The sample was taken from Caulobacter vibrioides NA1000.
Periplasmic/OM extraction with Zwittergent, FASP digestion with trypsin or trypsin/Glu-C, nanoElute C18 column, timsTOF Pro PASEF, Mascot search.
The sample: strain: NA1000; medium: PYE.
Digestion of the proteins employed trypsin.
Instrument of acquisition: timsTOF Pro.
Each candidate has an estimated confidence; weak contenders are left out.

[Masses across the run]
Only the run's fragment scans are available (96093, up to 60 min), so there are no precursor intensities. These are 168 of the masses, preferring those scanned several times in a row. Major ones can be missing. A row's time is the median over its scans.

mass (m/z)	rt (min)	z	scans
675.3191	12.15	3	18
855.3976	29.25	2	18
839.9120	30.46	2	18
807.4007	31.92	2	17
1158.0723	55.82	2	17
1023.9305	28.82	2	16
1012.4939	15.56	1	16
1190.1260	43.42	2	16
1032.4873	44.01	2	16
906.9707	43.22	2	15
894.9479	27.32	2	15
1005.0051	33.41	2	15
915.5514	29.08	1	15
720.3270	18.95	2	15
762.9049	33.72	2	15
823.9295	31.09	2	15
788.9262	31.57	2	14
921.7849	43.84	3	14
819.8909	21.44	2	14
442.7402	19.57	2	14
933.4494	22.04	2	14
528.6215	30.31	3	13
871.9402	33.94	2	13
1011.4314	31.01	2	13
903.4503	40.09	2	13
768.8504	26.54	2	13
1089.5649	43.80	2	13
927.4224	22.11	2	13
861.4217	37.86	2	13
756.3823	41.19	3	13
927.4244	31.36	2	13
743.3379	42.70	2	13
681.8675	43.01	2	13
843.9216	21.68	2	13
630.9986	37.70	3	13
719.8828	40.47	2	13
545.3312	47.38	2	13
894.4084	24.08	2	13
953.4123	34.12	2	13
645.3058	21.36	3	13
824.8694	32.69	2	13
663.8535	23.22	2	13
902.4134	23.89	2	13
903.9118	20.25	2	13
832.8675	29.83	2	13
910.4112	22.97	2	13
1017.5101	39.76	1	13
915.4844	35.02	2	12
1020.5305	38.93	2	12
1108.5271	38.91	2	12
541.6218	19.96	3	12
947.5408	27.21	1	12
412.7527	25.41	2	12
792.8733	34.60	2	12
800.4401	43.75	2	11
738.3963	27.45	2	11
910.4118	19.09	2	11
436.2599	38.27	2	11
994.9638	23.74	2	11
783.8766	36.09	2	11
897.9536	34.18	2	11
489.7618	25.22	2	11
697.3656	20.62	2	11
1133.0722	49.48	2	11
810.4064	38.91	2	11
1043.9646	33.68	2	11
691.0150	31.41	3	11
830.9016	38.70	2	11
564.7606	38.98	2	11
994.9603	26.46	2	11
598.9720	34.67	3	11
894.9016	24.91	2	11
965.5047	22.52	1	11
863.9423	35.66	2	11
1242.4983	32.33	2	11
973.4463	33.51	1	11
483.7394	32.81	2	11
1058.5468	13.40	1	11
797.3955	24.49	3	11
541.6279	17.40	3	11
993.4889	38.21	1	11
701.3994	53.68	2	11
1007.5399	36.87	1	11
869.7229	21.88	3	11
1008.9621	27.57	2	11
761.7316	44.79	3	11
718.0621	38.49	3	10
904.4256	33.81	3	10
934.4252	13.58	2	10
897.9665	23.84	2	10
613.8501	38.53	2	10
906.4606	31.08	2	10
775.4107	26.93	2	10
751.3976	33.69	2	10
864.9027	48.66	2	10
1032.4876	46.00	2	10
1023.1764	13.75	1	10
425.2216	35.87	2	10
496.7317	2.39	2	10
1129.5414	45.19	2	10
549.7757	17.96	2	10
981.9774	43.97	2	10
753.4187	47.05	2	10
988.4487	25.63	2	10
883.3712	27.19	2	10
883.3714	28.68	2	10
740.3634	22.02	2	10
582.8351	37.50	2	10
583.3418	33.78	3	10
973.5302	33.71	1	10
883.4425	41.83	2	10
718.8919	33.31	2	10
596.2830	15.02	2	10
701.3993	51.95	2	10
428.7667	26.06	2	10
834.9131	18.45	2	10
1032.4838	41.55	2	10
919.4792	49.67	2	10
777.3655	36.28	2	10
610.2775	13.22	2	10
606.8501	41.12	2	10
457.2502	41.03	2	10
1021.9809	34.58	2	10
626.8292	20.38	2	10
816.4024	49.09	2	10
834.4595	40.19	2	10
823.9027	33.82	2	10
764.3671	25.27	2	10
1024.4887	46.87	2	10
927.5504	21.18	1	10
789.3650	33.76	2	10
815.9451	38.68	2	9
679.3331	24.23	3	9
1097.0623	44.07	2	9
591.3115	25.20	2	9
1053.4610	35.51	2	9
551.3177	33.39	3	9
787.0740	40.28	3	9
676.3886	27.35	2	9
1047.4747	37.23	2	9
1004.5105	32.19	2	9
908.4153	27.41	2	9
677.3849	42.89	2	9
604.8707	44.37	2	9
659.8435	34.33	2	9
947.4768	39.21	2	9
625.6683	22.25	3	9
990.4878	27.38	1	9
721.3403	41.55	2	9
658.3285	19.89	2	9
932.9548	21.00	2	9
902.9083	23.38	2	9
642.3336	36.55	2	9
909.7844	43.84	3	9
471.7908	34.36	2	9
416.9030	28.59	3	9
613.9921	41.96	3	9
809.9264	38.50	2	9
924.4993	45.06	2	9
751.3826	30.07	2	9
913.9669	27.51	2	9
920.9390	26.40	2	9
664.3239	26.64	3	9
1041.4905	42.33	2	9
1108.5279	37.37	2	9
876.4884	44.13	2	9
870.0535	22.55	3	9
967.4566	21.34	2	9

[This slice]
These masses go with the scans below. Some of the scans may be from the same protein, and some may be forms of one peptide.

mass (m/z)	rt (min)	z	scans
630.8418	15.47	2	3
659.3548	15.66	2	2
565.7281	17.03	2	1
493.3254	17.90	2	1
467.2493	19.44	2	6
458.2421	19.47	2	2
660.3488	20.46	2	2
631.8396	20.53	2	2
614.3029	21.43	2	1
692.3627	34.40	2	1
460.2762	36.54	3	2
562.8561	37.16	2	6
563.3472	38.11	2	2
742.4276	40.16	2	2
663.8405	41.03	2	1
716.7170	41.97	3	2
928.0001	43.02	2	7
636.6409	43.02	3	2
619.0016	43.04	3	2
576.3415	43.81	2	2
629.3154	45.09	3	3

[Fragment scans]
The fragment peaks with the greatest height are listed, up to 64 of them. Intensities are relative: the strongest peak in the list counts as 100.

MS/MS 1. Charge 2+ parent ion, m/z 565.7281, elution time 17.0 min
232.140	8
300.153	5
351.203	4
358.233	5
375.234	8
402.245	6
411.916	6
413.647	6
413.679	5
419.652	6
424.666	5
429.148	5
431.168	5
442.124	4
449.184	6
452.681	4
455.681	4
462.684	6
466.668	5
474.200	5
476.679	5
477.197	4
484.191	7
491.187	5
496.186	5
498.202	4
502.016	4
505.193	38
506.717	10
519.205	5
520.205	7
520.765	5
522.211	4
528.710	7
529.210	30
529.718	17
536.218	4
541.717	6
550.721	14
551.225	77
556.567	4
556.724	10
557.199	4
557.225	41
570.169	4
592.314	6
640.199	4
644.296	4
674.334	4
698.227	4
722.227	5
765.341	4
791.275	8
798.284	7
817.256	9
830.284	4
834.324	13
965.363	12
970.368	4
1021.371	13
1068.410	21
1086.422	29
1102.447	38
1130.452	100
Ion assignments: none
Possible sequences: not identified

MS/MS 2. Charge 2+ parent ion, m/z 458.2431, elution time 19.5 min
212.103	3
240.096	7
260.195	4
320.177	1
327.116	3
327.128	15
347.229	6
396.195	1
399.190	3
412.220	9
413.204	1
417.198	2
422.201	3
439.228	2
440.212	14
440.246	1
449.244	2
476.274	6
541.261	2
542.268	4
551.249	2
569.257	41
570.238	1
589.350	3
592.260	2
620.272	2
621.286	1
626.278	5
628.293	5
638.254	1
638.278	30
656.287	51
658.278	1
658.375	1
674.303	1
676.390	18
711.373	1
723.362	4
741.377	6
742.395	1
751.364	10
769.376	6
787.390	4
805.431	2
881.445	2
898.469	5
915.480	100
Ion assignments: {"260.195": "y2", "347.229": "y3", "476.274": "y4", "589.350": "y5", "676.390": "y6", "240.096": "b2", "327.128": "b3", "440.212": "b4", "569.257": "b5", "656.287": "b6", "769.376": "b7", "658.375": "y6-18", "422.201": "b4-18", "551.249": "b5-18", "638.278": "b6-18", "751.364": "b7-18", "212.103": "a2", "412.220": "a4", "541.261": "a5", "628.293": "a6", "741.377": "a7", "449.244": "p-18^2+", "915.480": "p", "417.198": "int. SIES"}
Possible sequences:
#1 QE[-18.0106]SIESLK [0.70]
Protein: Large ribosomal subunit protein uL10 (rplJ, B8GZW1), if the peptide is right

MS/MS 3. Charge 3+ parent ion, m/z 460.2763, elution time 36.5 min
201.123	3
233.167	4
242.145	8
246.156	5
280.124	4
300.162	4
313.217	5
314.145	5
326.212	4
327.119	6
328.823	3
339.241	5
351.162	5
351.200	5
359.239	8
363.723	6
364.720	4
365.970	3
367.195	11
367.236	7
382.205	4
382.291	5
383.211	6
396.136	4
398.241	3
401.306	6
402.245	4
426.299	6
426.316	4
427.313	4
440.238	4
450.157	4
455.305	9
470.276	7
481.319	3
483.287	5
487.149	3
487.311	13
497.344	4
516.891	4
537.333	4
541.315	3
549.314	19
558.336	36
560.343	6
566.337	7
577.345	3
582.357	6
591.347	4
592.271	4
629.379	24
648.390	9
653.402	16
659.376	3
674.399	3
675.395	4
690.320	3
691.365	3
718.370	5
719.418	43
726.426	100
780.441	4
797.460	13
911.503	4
Ion assignments: {"246.156": "y2", "359.239": "y3", "558.336": "y5", "629.379": "y6", "726.426": "y7", "363.723": "y7^2+", "797.460": "y8", "582.357": "b6", "653.402": "b7", "470.276": "y4-17", "541.315": "y5-17", "780.441": "y8-17", "398.241": "int. GVLQ"}
Possible sequences:
#1 IAGVLQAPAAQLAR [0.90]
Protein: Large ribosomal subunit protein uL10 (rplJ, B8GZW1)

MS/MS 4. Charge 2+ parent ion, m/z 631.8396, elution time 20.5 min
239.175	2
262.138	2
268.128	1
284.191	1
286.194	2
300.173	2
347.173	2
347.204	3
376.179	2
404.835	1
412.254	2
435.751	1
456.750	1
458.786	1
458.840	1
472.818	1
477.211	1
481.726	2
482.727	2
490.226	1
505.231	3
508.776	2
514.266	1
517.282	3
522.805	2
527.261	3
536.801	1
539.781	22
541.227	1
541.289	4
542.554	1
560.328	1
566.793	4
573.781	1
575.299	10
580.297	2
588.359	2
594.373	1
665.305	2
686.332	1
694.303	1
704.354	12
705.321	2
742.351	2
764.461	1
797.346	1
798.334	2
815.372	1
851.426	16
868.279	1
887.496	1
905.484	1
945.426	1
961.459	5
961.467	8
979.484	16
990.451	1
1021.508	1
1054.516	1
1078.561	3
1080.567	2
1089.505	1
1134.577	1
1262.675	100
Ion assignments: {"262.138": "y2", "376.179": "y3", "505.231": "y4", "704.354": "y6", "851.426": "y7", "979.484": "y8", "1078.561": "y9", "539.781": "y9^2+", "575.299": "y10^2+", "412.254": "b4", "887.496": "b8", "961.467": "y8-18", "481.726": "y8-17^2+", "566.793": "y10-17^2+", "1262.675": "p", "347.173": "int. QFA"}
Possible sequences:
#1 IAVQFAKENDK [0.99]
Protein: Large ribosomal subunit protein uL10 (rplJ, B8GZW1)

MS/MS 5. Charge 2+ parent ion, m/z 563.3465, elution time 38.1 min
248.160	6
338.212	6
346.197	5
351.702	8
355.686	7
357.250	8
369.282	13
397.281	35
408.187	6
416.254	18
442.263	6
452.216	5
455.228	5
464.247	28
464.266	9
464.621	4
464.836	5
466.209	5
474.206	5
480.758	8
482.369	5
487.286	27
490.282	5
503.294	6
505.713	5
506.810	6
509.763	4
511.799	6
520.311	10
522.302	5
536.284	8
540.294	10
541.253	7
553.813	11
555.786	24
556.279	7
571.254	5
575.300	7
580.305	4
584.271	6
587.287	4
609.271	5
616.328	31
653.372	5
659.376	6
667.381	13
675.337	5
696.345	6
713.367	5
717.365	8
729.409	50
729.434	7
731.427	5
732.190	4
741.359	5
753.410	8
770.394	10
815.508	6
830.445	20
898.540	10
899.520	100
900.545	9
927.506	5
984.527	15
Ion assignments: {"248.160": "y2", "416.254": "y4", "487.286": "y5", "616.328": "y6", "729.409": "y7", "899.520": "y9", "506.810": "y10^2+", "397.281": "b4"}
Possible sequences:
#1 LIGLIQ[+0.9840]APATK [0.99]
Protein: Large ribosomal subunit protein uL10 (rplJ, B8GZW1)

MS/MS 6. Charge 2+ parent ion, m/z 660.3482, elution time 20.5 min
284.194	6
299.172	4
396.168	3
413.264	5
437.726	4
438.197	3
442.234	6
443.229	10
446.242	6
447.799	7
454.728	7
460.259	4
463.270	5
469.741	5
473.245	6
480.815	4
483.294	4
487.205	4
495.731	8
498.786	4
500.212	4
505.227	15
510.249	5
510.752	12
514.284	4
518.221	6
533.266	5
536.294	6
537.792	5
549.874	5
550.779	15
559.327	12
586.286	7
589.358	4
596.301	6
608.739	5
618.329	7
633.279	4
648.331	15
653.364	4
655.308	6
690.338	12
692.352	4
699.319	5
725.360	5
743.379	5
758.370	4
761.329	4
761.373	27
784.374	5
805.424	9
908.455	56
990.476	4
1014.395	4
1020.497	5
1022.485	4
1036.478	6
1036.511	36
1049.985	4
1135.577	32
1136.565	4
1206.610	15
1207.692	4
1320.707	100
Against scan 4, the neutral mass is about 57.02 Da heavier. The peaks in common include scan 4's y4. Moved by the same mass: that scan's y6 to 761.373, y7 to 908.455, y8 to 1036.511, y9 to 1135.577.
Ion assignments: {"505.227": "y4", "690.338": "y5", "761.373": "y6", "908.455": "y7", "454.728": "y7^2+", "1036.511": "y8", "1135.577": "y9", "1206.610": "y10", "284.194": "b3", "559.327": "b5", "743.379": "y6-18", "510.249": "y8-17^2+", "299.172": "int. AVQ", "446.242": "int. AVQF"}
Possible sequences:
#1 IAVQFAK[+57.0215]ENDK [0.75]
Protein: Large ribosomal subunit protein uL10 (rplJ, B8GZW1), if the peptide is right

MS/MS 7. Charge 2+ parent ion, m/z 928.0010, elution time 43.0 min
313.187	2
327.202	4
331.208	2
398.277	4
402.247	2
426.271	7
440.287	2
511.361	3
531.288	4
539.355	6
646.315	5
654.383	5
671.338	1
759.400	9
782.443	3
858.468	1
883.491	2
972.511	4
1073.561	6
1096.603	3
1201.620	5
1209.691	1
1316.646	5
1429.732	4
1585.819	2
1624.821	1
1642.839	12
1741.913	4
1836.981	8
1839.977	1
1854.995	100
Ion assignments: {"331.208": "y3", "402.247": "y4", "531.288": "y5", "646.315": "y6", "759.400": "y7", "858.468": "y8", "972.511": "y9", "1073.561": "y10", "1201.620": "y11", "1316.646": "y12", "1429.732": "y13", "1585.819": "y15", "1642.839": "y16", "1741.913": "y17", "327.202": "b4", "426.271": "b5", "539.355": "b6", "654.383": "b7", "782.443": "b8", "883.491": "b9", "1096.603": "b11", "1209.691": "b12", "1624.821": "y16-18", "398.277": "a5", "511.361": "a6", "1854.995": "p", "313.187": "int. VGGV"}
Possible sequences:
#1 IVGGVLDQTNVLDEAGVR [0.99]
Protein: Large ribosomal subunit protein uL10 (rplJ, B8GZW1)

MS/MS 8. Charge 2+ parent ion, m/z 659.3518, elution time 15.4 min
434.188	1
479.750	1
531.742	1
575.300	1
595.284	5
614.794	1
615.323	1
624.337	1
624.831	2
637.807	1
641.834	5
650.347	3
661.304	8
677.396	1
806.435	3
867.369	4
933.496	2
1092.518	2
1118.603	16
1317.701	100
Ion assignments: {"933.496": "y8", "1118.603": "y9", "615.323": "y10-17^2+", "650.347": "p-18^2+", "1317.701": "p"}
Possible sequences:
#1 AQK[+57.0215]QESIESLK [0.40]
Protein: Large ribosomal subunit protein uL10 (rplJ, B8GZW1), if the peptide is right

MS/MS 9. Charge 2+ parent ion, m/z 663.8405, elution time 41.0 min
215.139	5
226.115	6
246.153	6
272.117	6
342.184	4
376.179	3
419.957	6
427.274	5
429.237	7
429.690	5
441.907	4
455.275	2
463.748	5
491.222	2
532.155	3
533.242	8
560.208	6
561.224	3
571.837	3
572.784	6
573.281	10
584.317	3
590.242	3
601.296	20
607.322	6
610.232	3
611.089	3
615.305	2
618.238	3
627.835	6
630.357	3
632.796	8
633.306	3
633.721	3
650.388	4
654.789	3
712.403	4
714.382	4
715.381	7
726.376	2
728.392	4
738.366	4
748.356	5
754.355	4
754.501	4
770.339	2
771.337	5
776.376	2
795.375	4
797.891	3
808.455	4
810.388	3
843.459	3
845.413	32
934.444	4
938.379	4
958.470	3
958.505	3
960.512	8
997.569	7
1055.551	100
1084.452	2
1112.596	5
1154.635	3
Ion assignments: {"246.153": "y2", "601.296": "y5", "714.382": "y6", "845.413": "y7", "958.505": "y8", "1055.551": "y9", "1154.635": "y10", "726.376": "b7", "342.184": "int. PIM"}
Possible sequences:
#1 DGVPIMLPEEAR [0.99]
Protein: UPF0434 protein CCNA_00107 (CCNA_00107, B8GXJ8)

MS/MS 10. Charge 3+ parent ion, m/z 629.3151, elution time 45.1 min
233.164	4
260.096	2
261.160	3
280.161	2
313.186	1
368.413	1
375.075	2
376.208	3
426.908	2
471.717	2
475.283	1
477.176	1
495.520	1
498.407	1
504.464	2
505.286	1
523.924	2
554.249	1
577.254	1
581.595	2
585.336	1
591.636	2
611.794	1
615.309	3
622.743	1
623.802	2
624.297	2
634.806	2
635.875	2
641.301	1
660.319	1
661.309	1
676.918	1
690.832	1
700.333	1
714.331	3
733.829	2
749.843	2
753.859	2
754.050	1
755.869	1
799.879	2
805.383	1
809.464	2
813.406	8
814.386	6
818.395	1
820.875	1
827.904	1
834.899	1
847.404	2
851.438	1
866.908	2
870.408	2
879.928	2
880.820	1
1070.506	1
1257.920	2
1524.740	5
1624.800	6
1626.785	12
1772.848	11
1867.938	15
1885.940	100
Ion assignments: none
Possible sequences: none found

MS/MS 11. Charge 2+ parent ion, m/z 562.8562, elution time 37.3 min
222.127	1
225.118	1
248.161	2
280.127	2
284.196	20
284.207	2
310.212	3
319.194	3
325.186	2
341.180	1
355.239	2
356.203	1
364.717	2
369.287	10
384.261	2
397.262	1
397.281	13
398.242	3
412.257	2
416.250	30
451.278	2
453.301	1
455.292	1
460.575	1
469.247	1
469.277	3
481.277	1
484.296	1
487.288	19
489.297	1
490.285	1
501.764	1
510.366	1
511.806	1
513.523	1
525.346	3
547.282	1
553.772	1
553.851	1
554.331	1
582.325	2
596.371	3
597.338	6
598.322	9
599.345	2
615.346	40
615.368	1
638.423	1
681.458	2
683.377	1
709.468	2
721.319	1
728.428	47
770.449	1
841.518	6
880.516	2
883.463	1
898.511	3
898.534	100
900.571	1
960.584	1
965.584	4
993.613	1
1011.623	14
Compared with scan 5, the neutral mass is about 0.98 Da lighter. Shared peaks include scan 5's b4, y2, y4 and y5. Shifted by that mass: scan 5's y6 to 615.346, y7 to 728.428, y9 to 898.534.
Ion assignments: {"248.161": "y2", "319.194": "y3", "416.250": "y4", "487.288": "y5", "615.346": "y6", "728.428": "y7", "364.717": "y7^2+", "841.518": "y8", "898.534": "y9", "1011.623": "y10", "284.196": "b3", "397.281": "b4", "510.366": "b5", "638.423": "b6", "709.468": "b7", "398.242": "y4-18", "469.277": "y5-18", "597.338": "y6-18", "598.322": "y6-17", "356.203": "y7-17^2+", "412.257": "y8-18^2+", "880.516": "y9-18", "993.613": "y10-18", "960.584": "b10-18", "369.287": "a4", "553.851": "p-18^2+", "554.331": "p-17^2+", "341.180": "int. APAT"}
Possible sequences:
#1 LIGLIQAPATK [0.99]
Protein: Large ribosomal subunit protein uL10 (rplJ, B8GZW1)

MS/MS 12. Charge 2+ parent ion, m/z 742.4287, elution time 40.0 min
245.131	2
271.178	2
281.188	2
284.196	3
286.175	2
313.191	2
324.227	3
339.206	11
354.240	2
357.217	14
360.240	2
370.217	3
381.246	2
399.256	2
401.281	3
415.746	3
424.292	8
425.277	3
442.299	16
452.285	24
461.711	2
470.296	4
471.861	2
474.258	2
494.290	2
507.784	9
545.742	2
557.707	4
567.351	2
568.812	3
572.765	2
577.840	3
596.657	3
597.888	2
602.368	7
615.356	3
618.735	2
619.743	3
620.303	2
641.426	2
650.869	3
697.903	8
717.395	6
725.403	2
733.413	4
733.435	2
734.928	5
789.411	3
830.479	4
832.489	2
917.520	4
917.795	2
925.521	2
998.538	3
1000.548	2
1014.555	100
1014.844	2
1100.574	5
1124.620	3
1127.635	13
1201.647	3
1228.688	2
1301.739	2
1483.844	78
Ion assignments: {"360.240": "y3", "602.368": "y5", "717.395": "y6", "830.479": "y7", "415.746": "y7^2+", "917.520": "y8", "1014.555": "y9", "507.784": "y9^2+", "1127.635": "y10", "1228.688": "y11", "357.217": "b4", "470.296": "b5", "567.351": "b6", "1124.620": "b11", "697.903": "y13-18^2+", "339.206": "b4-18", "452.285": "b5-18", "733.413": "p-18^2+", "286.175": "int. LAT"}
Possible sequences:
#1 ALATLPSLDELRGK [0.99]
Protein: Large ribosomal subunit protein uL10 (rplJ, B8GZW1)

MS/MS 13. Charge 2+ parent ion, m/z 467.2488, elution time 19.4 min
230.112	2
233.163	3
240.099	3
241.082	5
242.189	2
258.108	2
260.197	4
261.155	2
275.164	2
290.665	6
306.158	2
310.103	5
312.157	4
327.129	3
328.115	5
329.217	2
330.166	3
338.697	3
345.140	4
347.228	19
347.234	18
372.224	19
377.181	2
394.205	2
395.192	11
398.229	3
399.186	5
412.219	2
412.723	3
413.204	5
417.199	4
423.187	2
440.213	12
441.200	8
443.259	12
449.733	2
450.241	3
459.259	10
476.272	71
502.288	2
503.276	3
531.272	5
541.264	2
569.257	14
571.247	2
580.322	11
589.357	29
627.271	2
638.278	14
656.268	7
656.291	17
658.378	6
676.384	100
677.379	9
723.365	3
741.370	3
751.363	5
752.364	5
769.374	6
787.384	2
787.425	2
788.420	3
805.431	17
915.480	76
Ion assignments: {"260.197": "y2", "347.228": "y3", "476.272": "y4", "589.357": "y5", "676.384": "y6", "338.697": "y6^2+", "805.431": "y7", "258.108": "b2", "345.140": "b3", "787.384": "b7", "242.189": "y2-18", "329.217": "y3-18", "658.378": "y6-18", "787.425": "y7-18", "240.099": "b2-18", "241.082": "b2-17", "327.129": "b3-18", "328.115": "b3-17", "440.213": "b4-18", "441.200": "b4-17", "569.257": "b5-18", "656.291": "b6-18", "769.374": "b7-18", "230.112": "a2", "312.157": "int. ESI-18", "330.166": "int. ESI", "417.199": "int. SIES"}
Possible sequences:
#1 QESIESLK [0.99]
Protein: Large ribosomal subunit protein uL10 (rplJ, B8GZW1)

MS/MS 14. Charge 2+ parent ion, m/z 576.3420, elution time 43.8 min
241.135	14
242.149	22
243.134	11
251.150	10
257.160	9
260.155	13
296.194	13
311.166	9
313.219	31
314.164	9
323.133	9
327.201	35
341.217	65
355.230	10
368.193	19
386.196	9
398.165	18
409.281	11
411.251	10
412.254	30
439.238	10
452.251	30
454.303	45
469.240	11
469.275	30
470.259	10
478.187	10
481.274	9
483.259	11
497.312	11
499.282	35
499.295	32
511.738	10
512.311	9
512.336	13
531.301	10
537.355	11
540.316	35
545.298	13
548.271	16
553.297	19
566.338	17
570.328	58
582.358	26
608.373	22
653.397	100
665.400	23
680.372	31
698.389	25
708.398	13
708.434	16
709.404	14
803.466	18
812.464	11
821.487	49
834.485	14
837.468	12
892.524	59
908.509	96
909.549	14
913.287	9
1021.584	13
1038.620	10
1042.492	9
Compared with scan 3, the neutral mass is about 227.14 Da lighter. Recurring here: that scan's b6 and b7. Moved by the same mass: that scan's y7 to 499.282 (y5 here), y8 to 570.328 (y6 here).
Ion assignments: {"499.282": "y5", "570.328": "y6", "698.389": "y7", "242.149": "b3", "341.217": "b4", "454.303": "b5", "582.358": "b6", "653.397": "b7", "821.487": "b9", "892.524": "b10", "243.134": "y2-17", "553.297": "y6-17", "1021.584": "y11-17", "803.466": "b9-18", "368.193": "int. QAPA", "412.254": "int. VLQA"}
Possible sequences:
#1 IAGVLQAPAAQL [0.99]
Protein: Large ribosomal subunit protein uL10 (rplJ, B8GZW1)

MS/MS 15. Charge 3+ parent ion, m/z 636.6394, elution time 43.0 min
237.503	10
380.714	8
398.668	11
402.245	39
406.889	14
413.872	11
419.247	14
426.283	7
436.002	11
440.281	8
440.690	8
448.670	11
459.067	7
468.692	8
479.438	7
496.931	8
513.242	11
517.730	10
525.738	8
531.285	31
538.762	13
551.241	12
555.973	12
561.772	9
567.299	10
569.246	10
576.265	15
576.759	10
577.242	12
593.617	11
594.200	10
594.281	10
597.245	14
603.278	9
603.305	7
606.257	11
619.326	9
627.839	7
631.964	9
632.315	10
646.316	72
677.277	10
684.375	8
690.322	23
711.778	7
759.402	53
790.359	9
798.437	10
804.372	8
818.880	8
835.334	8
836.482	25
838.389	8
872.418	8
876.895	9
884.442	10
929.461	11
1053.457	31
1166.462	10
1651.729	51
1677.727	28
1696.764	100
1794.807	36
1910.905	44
Ion assignments: {"402.245": "y4", "531.285": "y5", "646.316": "y6", "759.402": "y7", "1794.807": "y17", "1677.727": "y16-18"}
Possible sequences:
#1 IVGGVLDQTNVLDEAGVR plus an iron(III) ion in place of three protons (+52.911 Da), site not determined [0.40]
Protein: Large ribosomal subunit protein uL10 (rplJ, B8GZW1), if the peptide is right

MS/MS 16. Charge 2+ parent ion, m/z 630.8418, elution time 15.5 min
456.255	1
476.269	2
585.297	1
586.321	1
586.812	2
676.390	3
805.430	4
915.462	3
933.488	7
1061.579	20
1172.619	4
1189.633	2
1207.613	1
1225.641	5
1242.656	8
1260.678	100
Against scan 13, this peptide measures about 327.19 Da heavier. Shared peaks include that scan's y4, y6 and y7. Moved by the same mass: that scan's b2 to 585.297 (b5 here).
Ion assignments: {"476.269": "y4", "676.390": "y6", "805.430": "y7", "933.488": "y8", "1061.579": "y9", "1189.633": "y10", "456.255": "b4", "585.297": "b5", "915.462": "y8-18", "1172.619": "y10-17", "586.321": "y10-18^2+", "586.812": "y10-17^2+", "1260.678": "p"}
Possible sequences:
#1 AQKQESIESLK [0.99]
Protein: Large ribosomal subunit protein uL10 (rplJ, B8GZW1)

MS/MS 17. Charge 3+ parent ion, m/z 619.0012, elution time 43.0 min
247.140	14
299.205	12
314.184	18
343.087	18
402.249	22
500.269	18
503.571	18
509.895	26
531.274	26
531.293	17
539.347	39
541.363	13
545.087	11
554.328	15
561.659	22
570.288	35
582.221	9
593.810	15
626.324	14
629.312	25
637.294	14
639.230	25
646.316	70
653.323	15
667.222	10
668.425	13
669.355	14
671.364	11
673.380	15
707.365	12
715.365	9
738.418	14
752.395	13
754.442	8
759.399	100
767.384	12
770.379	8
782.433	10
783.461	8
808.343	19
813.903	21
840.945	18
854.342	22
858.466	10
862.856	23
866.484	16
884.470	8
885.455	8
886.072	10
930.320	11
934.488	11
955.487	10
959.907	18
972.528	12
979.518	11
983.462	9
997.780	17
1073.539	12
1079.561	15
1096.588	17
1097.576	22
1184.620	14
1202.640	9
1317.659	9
Same neutral mass as scan 7, at another charge and at about the same time. The peaks in common include scan 7's b11, y4, y5, y6, y7, y8, y9 and y10.
Ion assignments: {"402.249": "y4", "531.293": "y5", "646.316": "y6", "759.399": "y7", "858.466": "y8", "972.528": "y9", "1073.539": "y10", "715.365": "y13^2+", "539.347": "b6", "782.433": "b8", "1096.588": "b11", "314.184": "y3-17", "955.487": "y9-17", "979.518": "b10-18", "1079.561": "b11-17", "754.442": "a8"}
Possible sequences:
#1 IVGGVLDQTNVLDEAGVR [0.99]
Protein: Large ribosomal subunit protein uL10 (rplJ, B8GZW1)

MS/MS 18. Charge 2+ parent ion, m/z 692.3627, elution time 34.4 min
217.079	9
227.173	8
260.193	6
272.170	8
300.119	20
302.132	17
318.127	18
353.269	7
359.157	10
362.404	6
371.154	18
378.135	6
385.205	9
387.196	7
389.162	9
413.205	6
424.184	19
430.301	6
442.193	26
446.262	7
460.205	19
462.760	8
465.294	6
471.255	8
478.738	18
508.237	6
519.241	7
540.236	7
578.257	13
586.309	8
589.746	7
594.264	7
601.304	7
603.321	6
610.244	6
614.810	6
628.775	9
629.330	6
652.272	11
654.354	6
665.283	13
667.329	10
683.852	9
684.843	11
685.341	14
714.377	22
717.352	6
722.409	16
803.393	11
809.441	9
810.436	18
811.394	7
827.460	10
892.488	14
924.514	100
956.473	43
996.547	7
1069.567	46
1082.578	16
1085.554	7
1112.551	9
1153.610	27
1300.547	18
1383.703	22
Ion assignments: {"272.170": "y2", "387.196": "y3", "601.304": "y5", "714.377": "y6", "827.460": "y7", "924.514": "y8", "462.760": "y8^2+", "1082.578": "y10", "1153.610": "y11", "302.132": "b3", "389.162": "b4", "460.205": "b5", "1112.551": "b11", "809.441": "y7-18", "810.436": "y7-17", "371.154": "b4-18", "442.193": "b5-18", "683.852": "p-17^2+", "1383.703": "p", "359.157": "int. EASA"}
Possible sequences:
#1 TEASAPLIDVDPR [0.50]
#2 TEASAPIIDVDPR [0.50]
Protein: UPF0434 protein CCNA_00107 (CCNA_00107, B8GXJ8)

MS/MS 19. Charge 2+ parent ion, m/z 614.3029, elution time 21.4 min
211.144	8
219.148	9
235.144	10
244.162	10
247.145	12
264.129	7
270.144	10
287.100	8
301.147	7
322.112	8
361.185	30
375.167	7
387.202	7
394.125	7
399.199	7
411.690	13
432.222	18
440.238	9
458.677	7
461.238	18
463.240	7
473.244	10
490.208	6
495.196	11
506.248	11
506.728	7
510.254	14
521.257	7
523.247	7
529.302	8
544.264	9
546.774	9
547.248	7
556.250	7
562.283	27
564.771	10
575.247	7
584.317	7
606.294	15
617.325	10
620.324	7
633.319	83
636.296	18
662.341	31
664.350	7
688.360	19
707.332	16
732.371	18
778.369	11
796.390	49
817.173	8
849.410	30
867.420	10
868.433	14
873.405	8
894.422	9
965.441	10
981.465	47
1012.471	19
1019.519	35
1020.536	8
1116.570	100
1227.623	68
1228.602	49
Ion assignments: {"461.238": "y4", "562.283": "y5", "633.319": "y6", "796.390": "y7", "867.420": "y8", "981.465": "y9", "564.771": "y10^2+", "247.145": "b2", "361.185": "b3", "432.222": "b4", "544.264": "y5-18", "778.369": "y7-18", "849.410": "y8-18", "556.250": "y10-17^2+", "219.148": "a2"}
Possible sequences:
#1 VFNAYATK[+57.0215]DAA [0.70]
Protein: Large ribosomal subunit protein uL10 (rplJ, B8GZW1), if the peptide is right

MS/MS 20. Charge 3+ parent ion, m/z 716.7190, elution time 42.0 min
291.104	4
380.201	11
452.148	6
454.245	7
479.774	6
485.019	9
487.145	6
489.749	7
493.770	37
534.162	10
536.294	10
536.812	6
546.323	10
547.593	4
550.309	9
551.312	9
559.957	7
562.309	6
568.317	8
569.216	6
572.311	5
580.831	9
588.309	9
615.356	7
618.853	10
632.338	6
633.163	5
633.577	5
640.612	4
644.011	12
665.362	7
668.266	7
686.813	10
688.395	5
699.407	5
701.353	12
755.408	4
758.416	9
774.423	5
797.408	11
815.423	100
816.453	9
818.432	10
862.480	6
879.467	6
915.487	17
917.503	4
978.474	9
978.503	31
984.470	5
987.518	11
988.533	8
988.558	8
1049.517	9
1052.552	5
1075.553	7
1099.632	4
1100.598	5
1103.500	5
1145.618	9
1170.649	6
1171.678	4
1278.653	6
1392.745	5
Ion assignments: {"546.323": "y6", "758.416": "y8", "815.423": "y9", "978.503": "y10", "489.749": "y10^2+", "1049.517": "y11", "988.558": "y20^2+", "915.487": "b9", "493.770": "b10^2+", "1099.632": "b11", "550.309": "b11^2+", "1170.649": "b12", "797.408": "y9-18", "701.353": "b7-18"}
Possible sequences:
#1 GDKLFTGPVAIAYGPDAVSAAK [0.90]
Protein: Large ribosomal subunit protein uL10 (rplJ, B8GZW1)

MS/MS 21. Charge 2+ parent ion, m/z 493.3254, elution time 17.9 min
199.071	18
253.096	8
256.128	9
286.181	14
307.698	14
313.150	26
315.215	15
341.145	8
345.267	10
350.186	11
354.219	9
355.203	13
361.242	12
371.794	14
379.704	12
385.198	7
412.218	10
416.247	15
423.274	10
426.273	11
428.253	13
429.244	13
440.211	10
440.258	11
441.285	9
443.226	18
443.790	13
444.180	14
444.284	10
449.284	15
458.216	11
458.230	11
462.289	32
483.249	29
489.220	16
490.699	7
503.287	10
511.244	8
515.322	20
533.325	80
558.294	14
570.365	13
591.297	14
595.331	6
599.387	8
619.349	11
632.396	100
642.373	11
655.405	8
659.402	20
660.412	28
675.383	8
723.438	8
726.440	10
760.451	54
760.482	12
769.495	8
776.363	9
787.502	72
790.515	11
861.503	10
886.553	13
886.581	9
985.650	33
Ion assignments: {"659.402": "y6", "787.502": "y7", "886.581": "y8", "443.790": "y8^2+", "441.285": "b4", "655.405": "b6", "726.440": "b7", "642.373": "y6-17", "769.495": "y7-18", "423.274": "b4-18"}
Possible sequences:
#1 VVKNTLALK [0.99]
Protein: Large ribosomal subunit protein uL10 (rplJ, B8GZW1)

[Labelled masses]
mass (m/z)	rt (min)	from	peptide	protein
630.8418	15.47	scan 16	AQKQESIESLK	rplJ
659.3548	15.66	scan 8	AQK[+57.0215]QESIESLK (only a guess)	rplJ, if the peptide is right
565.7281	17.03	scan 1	unassigned	-
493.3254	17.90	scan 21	VVKNTLALK	rplJ
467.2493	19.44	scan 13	QESIESLK	rplJ
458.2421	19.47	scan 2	QE[-18.0106]SIESLK (uncertain)	rplJ, if the peptide is right
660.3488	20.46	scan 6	IAVQFAK[+57.0215]ENDK (uncertain)	rplJ, if the peptide is right
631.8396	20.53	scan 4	IAVQFAKENDK	rplJ
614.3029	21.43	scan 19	VFNAYATK[+57.0215]DAA (uncertain)	rplJ, if the peptide is right
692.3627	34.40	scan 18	TEASAPLIDVDPR (I or L uncertain)	CCNA_00107
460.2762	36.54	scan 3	IAGVLQAPAAQLAR	rplJ
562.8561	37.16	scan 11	LIGLIQAPATK	rplJ
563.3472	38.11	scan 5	LIGLIQ[+0.9840]APATK	rplJ
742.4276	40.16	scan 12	ALATLPSLDELRGK	rplJ
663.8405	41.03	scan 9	DGVPIMLPEEAR	CCNA_00107
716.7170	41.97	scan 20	GDKLFTGPVAIAYGPDAVSAAK	rplJ
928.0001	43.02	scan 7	IVGGVLDQTNVLDEAGVR	rplJ
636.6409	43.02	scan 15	IVGGVLDQTNVLDEAGVR with an iron(III) ion in place of three protons (+52.911 Da); the site is not settled (only a guess)	rplJ, if the peptide is right
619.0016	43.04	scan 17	IVGGVLDQTNVLDEAGVR	rplJ
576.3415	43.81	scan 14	IAGVLQAPAAQL	rplJ
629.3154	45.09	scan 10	unassigned	-

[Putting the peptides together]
- Scans 3, 4, 5, 7, 11, 12, 13, 14, 16, 17, 20 and 21: 10 peptides of Large ribosomal subunit protein uL10 (rplJ, B8GZW1). These scans cover residues 4-14, 52-60, 70-102 and 105-161 of its 172 residues. Scans 2, 6, 8, 15 and 19 may belong here too.
- Scans 9 and 18: 2 peptides of UPF0434 protein CCNA_00107 (CCNA_00107, B8GXJ8). These scans cover residues 2-14 and 50-61 of its 65 residues.